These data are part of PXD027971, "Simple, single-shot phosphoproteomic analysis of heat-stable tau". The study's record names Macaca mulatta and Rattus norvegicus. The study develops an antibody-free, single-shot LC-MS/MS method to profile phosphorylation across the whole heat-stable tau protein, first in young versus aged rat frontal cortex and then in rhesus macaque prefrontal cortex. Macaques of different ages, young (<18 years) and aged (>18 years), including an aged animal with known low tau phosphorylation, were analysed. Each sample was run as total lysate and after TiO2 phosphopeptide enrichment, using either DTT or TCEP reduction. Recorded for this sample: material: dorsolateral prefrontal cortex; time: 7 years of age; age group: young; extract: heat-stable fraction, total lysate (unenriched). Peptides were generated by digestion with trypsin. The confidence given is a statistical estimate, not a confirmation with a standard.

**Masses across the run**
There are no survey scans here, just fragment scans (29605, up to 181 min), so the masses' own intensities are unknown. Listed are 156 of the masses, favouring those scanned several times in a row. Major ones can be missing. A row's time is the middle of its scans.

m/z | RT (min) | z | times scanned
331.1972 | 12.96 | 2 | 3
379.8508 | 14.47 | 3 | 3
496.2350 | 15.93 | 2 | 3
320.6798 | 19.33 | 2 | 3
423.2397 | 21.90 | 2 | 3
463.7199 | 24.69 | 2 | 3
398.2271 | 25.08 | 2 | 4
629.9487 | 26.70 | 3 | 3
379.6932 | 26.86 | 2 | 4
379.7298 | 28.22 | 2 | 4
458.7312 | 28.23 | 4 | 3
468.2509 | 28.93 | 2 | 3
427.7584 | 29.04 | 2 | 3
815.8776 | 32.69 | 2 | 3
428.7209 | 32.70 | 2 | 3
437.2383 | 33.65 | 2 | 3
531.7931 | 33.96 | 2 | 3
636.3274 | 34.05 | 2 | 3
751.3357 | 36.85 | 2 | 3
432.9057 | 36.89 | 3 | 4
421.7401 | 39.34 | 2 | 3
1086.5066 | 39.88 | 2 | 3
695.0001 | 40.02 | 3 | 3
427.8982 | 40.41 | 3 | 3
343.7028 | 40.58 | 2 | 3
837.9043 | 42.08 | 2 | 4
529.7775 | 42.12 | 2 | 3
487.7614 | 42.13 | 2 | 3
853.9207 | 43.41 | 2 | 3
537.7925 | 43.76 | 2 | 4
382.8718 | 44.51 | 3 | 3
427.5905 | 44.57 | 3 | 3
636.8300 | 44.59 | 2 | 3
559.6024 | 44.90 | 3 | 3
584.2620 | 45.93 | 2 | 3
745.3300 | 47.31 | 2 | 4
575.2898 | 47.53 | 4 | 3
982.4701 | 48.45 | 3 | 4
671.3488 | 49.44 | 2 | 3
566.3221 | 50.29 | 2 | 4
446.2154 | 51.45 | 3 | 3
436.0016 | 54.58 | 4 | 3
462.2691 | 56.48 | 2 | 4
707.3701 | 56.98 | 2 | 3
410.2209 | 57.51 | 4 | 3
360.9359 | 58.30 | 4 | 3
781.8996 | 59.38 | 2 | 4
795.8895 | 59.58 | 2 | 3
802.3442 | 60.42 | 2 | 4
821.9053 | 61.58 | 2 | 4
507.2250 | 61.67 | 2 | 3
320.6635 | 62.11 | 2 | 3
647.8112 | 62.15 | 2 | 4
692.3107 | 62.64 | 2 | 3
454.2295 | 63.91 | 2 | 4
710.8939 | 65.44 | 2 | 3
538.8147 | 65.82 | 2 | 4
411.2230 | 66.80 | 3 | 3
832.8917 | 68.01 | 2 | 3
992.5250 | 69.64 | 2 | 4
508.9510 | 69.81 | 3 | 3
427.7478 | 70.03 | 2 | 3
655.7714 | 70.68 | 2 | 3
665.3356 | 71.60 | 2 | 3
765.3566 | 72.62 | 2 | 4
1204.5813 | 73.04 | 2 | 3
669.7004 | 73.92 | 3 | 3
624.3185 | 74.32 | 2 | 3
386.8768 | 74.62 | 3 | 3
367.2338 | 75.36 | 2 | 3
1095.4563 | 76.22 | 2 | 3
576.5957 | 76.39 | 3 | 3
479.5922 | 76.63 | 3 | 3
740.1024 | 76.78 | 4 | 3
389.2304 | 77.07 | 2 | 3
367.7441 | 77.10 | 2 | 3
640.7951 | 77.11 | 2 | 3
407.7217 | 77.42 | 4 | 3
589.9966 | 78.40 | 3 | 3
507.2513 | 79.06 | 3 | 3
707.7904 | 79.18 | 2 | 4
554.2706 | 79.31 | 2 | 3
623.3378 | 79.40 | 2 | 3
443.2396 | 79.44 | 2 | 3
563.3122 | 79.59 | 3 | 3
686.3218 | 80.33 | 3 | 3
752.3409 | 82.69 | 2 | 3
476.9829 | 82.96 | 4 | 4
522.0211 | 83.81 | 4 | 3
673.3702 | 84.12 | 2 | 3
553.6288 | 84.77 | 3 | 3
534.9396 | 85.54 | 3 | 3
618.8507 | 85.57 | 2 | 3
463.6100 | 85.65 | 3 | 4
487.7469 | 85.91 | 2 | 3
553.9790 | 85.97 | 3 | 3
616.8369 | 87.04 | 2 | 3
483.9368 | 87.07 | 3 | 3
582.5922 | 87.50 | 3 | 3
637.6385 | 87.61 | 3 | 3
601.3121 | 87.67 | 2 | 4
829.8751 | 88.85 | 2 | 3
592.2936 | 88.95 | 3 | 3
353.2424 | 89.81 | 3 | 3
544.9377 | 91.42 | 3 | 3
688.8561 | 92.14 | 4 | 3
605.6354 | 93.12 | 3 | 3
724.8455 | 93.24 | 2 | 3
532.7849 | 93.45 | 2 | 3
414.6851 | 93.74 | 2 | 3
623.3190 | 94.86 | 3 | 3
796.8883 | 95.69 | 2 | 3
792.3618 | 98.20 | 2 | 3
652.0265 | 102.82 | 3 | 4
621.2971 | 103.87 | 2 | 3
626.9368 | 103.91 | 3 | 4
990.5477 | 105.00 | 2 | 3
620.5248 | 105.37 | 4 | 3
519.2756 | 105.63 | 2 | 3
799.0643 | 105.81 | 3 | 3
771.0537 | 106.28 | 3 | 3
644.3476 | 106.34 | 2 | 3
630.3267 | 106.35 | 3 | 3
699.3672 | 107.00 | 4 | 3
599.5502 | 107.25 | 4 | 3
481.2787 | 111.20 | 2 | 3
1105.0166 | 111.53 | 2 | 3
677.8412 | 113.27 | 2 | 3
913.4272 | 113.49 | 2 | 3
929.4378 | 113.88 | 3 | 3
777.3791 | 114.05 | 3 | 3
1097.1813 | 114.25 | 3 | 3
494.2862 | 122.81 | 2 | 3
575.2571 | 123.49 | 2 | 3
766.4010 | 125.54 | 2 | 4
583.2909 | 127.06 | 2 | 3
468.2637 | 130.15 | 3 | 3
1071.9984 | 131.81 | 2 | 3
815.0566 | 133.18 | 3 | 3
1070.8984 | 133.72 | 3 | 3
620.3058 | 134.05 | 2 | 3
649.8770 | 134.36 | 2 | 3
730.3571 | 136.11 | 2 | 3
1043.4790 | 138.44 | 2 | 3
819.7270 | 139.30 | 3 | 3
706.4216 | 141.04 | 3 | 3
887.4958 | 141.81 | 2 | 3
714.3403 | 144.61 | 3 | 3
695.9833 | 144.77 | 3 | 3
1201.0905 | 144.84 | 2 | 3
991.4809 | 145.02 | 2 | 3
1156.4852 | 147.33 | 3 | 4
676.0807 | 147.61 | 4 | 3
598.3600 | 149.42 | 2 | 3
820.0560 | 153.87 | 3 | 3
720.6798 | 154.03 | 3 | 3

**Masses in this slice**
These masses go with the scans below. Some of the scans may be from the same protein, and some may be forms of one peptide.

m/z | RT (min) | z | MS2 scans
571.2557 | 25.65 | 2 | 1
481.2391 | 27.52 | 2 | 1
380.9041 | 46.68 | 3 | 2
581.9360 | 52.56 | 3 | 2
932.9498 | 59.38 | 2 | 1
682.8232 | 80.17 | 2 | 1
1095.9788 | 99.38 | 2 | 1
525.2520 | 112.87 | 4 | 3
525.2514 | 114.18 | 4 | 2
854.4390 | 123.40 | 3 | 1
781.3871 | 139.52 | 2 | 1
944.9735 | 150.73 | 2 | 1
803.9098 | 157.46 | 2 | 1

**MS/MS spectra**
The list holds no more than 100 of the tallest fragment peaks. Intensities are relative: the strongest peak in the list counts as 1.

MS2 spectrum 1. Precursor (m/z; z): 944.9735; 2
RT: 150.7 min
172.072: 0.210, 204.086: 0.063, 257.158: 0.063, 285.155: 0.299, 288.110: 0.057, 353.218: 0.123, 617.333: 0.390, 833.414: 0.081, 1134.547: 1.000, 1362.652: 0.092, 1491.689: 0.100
Candidate: GNLLEDLPFGTDGTGNIR
Certainty: 0.90
Also possible: nothing close
From: Adhesion G protein-coupled receptor A1 (ADGRA1, A0A5F8AGH8)
Identified fragments:
m/z 617.333: y6
m/z 833.414: y8
m/z 1134.547: y11
m/z 1362.652: y13
m/z 1491.689: y14
m/z 172.072: b2
m/z 285.155: b3
m/z 257.158: a3

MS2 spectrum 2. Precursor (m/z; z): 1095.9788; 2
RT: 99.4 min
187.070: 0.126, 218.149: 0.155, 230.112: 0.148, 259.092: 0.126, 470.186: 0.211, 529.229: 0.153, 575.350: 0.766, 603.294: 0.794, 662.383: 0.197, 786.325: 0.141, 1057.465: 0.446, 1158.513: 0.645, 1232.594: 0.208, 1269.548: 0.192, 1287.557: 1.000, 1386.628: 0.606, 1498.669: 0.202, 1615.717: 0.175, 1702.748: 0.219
Candidate: unidentified

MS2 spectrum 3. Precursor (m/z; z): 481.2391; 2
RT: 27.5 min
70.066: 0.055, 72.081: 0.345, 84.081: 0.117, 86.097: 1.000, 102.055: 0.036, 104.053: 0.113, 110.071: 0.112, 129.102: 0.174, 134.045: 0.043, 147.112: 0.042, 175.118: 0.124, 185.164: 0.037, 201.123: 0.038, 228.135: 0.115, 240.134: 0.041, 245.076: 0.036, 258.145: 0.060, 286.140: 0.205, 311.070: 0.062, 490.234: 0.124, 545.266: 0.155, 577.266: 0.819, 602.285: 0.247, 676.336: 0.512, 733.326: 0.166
Candidate: GDIVSSNNR
Certainty: 0.99
Also possible: nothing close
From: Fibrinogen alpha chain (FGA, F6UZ60)
Identified fragments:
m/z 175.118: y1
m/z 490.234: y4
m/z 577.266: y5
m/z 676.336: y6
m/z 286.140: b3
m/z 258.145: a3
m/z 72.081: Imm-V
m/z 86.097: Imm-L/I

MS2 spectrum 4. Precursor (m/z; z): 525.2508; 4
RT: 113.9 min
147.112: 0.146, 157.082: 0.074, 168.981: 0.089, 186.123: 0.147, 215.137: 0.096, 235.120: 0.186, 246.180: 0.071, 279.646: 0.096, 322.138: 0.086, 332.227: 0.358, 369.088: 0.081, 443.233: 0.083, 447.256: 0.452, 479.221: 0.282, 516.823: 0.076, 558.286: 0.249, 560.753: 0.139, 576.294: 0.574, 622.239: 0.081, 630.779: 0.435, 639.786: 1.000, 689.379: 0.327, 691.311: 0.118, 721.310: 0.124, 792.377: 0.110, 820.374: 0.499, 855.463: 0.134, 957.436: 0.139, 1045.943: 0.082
Candidate: DFVPVVYHDLTC(cam)C(cam)LTMK
Certainty: 0.90
Also possible: nothing close
From: Glycerophosphocholine phosphodiesterase GPCPD1 (GPCPD1, A0A5K1VGU6)
Identified fragments:
m/z 147.112: y1
m/z 639.786: y10++
m/z 721.310: y11++
m/z 820.374: y13++
m/z 558.286: b5
m/z 630.779: y10-H2O++

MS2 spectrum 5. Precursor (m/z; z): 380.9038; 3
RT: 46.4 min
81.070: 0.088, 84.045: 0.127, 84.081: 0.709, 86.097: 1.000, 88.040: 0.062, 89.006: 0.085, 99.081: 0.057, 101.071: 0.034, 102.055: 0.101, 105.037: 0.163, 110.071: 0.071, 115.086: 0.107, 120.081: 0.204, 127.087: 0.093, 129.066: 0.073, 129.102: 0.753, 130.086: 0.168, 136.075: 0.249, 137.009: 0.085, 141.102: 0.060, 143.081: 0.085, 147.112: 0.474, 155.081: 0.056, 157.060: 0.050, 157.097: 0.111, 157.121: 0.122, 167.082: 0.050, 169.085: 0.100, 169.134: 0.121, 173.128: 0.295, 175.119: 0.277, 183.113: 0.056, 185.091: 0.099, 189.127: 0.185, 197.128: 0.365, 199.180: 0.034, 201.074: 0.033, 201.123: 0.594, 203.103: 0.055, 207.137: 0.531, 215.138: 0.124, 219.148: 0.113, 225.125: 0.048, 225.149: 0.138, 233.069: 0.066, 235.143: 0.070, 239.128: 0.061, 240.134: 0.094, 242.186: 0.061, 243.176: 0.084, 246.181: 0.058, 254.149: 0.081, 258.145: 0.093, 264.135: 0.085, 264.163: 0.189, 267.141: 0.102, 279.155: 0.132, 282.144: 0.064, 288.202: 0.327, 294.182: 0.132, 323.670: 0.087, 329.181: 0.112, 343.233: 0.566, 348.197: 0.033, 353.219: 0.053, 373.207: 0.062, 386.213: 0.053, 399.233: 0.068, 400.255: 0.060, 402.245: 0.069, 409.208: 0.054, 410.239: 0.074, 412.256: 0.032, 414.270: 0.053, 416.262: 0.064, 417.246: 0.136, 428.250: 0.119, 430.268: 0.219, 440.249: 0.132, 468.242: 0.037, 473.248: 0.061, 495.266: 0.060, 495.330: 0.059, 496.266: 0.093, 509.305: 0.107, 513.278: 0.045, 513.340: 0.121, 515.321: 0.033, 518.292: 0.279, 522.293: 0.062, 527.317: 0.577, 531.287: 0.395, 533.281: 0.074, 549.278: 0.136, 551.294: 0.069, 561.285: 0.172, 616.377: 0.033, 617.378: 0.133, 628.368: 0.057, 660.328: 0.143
Candidate: LKATVTPSPVK
Certainty: 0.99
Also possible: nothing close
From: Nuclear casein kinase and cyclin dependent kinase substrate 1 (NUCKS1, A0A5F7ZFR6)
Identified fragments:
m/z 147.112: y1
m/z 246.181: y2
m/z 343.233: y3
m/z 430.268: y4
m/z 527.317: y5
m/z 264.163: y5++
m/z 628.368: y6
m/z 242.186: b2
m/z 414.270: b4
m/z 513.340: b5
m/z 129.102: y1-H2O
m/z 130.086: y1-NH3
m/z 412.256: y4-H2O
m/z 509.305: y5-H2O
m/z 495.330: b5-H2O
m/z 264.135: internal PSP-H2O
m/z 282.144: internal PSP
m/z 373.207: internal ATVT
m/z 400.255: internal KATV
m/z 84.081: Imm-K-NH3
m/z 86.097: Imm-L/I

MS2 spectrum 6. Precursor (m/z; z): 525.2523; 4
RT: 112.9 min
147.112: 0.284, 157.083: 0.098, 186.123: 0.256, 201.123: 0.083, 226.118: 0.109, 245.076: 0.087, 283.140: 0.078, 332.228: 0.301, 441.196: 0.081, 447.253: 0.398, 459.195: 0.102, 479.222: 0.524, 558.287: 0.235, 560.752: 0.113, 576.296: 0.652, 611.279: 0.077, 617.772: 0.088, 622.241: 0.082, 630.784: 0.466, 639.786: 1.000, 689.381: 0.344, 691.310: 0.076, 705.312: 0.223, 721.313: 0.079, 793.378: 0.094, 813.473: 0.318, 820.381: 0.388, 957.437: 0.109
The same precursor as scan 4. The peaks in common include scan 4's b5, y1, y10++, y11++ and y13++.
Candidate: DFVPVVYHDLTC(cam)C(cam)LTMK
Certainty: 0.90
Also possible: nothing close
From: Glycerophosphocholine phosphodiesterase GPCPD1 (GPCPD1, A0A5K1VGU6)
Identified fragments:
m/z 147.112: y1
m/z 639.786: y10++
m/z 721.313: y11++
m/z 820.381: y13++
m/z 558.287: b5
m/z 630.784: y10-H2O++

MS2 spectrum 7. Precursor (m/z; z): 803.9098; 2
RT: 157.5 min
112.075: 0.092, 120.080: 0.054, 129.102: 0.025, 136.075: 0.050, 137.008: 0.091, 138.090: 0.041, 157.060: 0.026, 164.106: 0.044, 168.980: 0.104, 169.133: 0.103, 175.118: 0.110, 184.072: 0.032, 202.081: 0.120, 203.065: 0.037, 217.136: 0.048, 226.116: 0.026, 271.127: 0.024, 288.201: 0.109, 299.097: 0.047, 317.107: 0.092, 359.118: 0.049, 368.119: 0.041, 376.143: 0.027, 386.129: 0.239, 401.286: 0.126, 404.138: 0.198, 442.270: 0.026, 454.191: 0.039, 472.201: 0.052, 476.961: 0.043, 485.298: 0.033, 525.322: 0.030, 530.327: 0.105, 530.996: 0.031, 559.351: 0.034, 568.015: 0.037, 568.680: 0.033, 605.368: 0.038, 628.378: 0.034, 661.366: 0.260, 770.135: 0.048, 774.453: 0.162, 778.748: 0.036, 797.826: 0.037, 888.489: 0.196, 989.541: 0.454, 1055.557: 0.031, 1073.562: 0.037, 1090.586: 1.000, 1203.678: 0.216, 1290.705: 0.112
Candidate: DSNSLTTNIMEILR
Certainty: 0.99
Also possible: nothing close
From: Fibrinogen alpha chain (FGA, F6UZ60)
Identified fragments:
m/z 175.118: y1
m/z 288.201: y2
m/z 401.286: y3
m/z 530.327: y4
m/z 661.366: y5
m/z 774.453: y6
m/z 888.489: y7
m/z 989.541: y8
m/z 1090.586: y9
m/z 1203.678: y10
m/z 1290.705: y11
m/z 203.065: b2
m/z 317.107: b3
m/z 404.138: b4
m/z 1073.562: y9-NH3
m/z 299.097: b3-H2O
m/z 386.129: b4-H2O
m/z 376.143: a4
m/z 184.072: internal SN-H2O
m/z 202.081: internal SN

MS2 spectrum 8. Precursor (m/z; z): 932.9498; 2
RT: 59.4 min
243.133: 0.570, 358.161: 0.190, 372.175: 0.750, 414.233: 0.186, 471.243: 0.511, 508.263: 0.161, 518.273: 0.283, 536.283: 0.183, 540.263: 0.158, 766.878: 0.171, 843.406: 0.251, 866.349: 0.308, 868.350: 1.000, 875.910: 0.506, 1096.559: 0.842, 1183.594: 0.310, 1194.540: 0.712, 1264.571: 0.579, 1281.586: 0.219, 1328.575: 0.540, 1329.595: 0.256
Candidate: IEEVLSPEGSPSKS(ph)PTK
Certainty: 0.60
Also possible: IEEVLSPEGSPSKSPT(ph)K [0.20]; IEEVLSPEGSPS(ph)KSPTK [0.05]; other [0.15]
From: Class II aldolase/adducin N-terminal domain-containing protein (EGK_20056, A0A8J8XTH3)
Identified fragments for the leading candidate:
m/z 1194.540: y11
m/z 243.133: b2
m/z 372.175: b3
m/z 471.243: b4
m/z 414.233: y4-H3PO4
m/z 1096.559: y11-H3PO4
m/z 1183.594: y12-H3PO4
m/z 358.161: internal EEV

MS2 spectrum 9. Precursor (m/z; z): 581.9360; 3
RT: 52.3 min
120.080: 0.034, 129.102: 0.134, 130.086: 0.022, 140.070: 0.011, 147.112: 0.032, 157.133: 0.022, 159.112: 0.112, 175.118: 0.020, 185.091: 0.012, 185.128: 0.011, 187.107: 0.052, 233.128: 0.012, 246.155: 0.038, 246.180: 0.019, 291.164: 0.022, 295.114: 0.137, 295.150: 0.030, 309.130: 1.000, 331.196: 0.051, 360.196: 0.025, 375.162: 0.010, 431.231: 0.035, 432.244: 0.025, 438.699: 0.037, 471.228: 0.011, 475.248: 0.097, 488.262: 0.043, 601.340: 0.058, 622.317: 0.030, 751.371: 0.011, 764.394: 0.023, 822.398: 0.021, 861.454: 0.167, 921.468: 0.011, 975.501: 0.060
Candidate: ETSSHHSGVAEFPSSGK
Certainty: 0.90
Also possible: nothing close
From: Fibrinogen alpha chain (FGA, F6UZ60)
Identified fragments:
m/z 147.112: y1
m/z 291.164: y3
m/z 475.248: y5
m/z 622.317: y6
m/z 822.398: y8
m/z 921.468: y9
m/z 129.102: y1-H2O
m/z 130.086: y1-NH3
m/z 187.107: y2-NH3
m/z 120.080: Imm-F

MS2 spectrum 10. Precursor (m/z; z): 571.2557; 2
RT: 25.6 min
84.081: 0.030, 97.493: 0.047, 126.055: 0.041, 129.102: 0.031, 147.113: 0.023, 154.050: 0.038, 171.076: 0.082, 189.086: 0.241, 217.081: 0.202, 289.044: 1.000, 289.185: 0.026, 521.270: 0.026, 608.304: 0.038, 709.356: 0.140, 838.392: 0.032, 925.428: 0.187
Candidate: SESETSTMAAK
Certainty: 0.99
Also possible: nothing close
From: Arkadia (RNF111) N-terminal like PKA signaling regulator 2N (ARK2N, F7AF08)
Identified fragments:
m/z 147.113: y1
m/z 289.185: y3
m/z 521.270: y5
m/z 608.304: y6
m/z 709.356: y7
m/z 838.392: y8
m/z 925.428: y9
m/z 217.081: b2
m/z 129.102: y1-H2O
m/z 189.086: a2
m/z 84.081: Imm-K-NH3

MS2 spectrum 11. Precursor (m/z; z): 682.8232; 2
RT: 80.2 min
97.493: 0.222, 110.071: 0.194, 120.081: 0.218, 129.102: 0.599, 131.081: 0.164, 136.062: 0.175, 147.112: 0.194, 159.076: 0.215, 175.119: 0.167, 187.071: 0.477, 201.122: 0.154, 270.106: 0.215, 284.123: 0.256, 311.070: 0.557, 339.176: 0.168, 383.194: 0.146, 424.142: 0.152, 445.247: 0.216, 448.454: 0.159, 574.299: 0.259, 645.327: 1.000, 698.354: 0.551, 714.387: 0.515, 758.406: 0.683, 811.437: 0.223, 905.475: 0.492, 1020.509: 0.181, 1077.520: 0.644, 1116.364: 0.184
Candidate: TGEGDFLAEGGGVR
Certainty: 0.99
Also possible: nothing close
From: Fibrinogen alpha chain (FGA, F6UZ60)
Identified fragments:
m/z 175.119: y1
m/z 445.247: y5
m/z 574.299: y6
m/z 645.327: y7
m/z 758.406: y8
m/z 905.475: y9
m/z 1020.509: y10
m/z 1077.520: y11
m/z 159.076: b2
m/z 270.106: b3-H2O
m/z 131.081: a2
m/z 187.071: internal GE
m/z 120.081: Imm-F

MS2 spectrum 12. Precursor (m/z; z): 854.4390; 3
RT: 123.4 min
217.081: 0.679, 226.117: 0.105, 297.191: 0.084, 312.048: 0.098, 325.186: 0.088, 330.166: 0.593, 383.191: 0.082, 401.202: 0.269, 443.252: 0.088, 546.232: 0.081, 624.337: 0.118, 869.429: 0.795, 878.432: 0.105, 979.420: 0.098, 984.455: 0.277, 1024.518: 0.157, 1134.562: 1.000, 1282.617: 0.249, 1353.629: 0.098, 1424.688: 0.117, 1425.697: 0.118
Candidate: SEILAPAGVGLEAAGLQDPGHGAMTAK
Certainty: 0.90
Also possible: nothing close
From: Rab11 family-interacting protein 5 (RAB11FIP5, F7AFF0)
Identified fragments:
m/z 869.429: y9
m/z 984.455: y10
m/z 1282.617: y13
m/z 1424.688: y15
m/z 1024.518: y22++
m/z 217.081: b2
m/z 330.166: b3
m/z 443.252: b4
m/z 226.117: internal PAG
m/z 325.186: internal PAGV
m/z 1425.697: y15 M+1

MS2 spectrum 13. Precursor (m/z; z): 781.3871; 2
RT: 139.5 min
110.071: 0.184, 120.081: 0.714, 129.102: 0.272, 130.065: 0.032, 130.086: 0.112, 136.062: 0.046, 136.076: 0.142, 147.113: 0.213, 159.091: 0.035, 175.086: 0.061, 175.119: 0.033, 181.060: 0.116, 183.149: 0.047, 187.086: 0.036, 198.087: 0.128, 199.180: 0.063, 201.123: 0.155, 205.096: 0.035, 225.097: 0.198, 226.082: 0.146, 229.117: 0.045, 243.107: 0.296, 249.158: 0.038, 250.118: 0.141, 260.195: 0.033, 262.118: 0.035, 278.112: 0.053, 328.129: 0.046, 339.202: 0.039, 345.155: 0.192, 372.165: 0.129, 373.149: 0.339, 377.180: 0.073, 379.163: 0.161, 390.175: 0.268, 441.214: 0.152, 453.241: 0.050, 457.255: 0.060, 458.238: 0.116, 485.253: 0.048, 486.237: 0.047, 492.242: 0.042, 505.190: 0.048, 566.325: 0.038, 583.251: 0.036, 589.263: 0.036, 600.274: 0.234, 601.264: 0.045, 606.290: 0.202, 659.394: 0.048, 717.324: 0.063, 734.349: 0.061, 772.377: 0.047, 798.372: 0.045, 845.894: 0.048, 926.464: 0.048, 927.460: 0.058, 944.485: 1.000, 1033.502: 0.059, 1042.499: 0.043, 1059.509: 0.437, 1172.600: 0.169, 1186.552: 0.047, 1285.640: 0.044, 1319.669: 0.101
Candidate: QNFIDPLQNLCEK
Certainty: 0.99
Also possible: nothing close
From: Endophilin-A2 (EGK_09938, G7NLX0)
Identified fragments:
m/z 147.113: y1
m/z 379.163: y3
m/z 492.242: y4
m/z 606.290: y5
m/z 734.349: y6
m/z 944.485: y8
m/z 1059.509: y9
m/z 1172.600: y10
m/z 1319.669: y11
m/z 243.107: b2
m/z 390.175: b3
m/z 129.102: y1-H2O
m/z 130.086: y1-NH3
m/z 589.263: y5-NH3
m/z 717.324: y6-NH3
m/z 926.464: y8-H2O
m/z 927.460: y8-NH3
m/z 225.097: b2-H2O
m/z 226.082: b2-NH3
m/z 372.165: b3-H2O
m/z 373.149: b3-NH3
m/z 485.253: b4-H2O
m/z 486.237: b4-NH3
m/z 600.274: b5-H2O
m/z 601.264: b5-NH3
m/z 772.377: precursor-H2O++
m/z 201.123: internal ID-CO
m/z 229.117: internal ID
m/z 262.118: internal NF
m/z 339.202: internal PLQ
m/z 453.241: internal PLQN
m/z 566.325: internal PLQNL
m/z 120.081: Imm-F

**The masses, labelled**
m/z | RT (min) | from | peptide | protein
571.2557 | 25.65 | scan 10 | SESETSTMAAK | ARK2N
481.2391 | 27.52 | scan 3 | GDIVSSNNR | FGA
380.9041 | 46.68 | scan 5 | LKATVTPSPVK | NUCKS1
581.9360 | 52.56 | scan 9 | ETSSHHSGVAEFPSSGK | FGA
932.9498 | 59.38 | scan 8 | IEEVLSPEGSPSKS(ph)PTK (site uncertain) | Class II aldolase/adducin N-terminal domain-containing protein (A0A8J8XTH3)
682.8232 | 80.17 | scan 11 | TGEGDFLAEGGGVR | FGA
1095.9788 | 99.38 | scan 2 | unlabelled | -
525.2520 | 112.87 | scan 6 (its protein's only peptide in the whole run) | DFVPVVYHDLTC(cam)C(cam)LTMK | GPCPD1 (rests on one peptide)
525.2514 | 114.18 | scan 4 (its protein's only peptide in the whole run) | DFVPVVYHDLTC(cam)C(cam)LTMK | GPCPD1 (rests on one peptide)
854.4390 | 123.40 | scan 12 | SEILAPAGVGLEAAGLQDPGHGAMTAK | RAB11FIP5
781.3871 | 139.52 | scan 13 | QNFIDPLQNLCEK | Endophilin-A2 (G7NLX0)
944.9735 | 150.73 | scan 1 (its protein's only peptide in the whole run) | GNLLEDLPFGTDGTGNIR | ADGRA1 (rests on one peptide)
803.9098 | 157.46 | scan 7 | DSNSLTTNIMEILR | FGA

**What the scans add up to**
- Scans 3, 7, 9 and 11: 4 peptides of Fibrinogen alpha chain (FGA, F6UZ60). These scans cover residues 49-62, 128-150 and 621-637 of its 928 residues.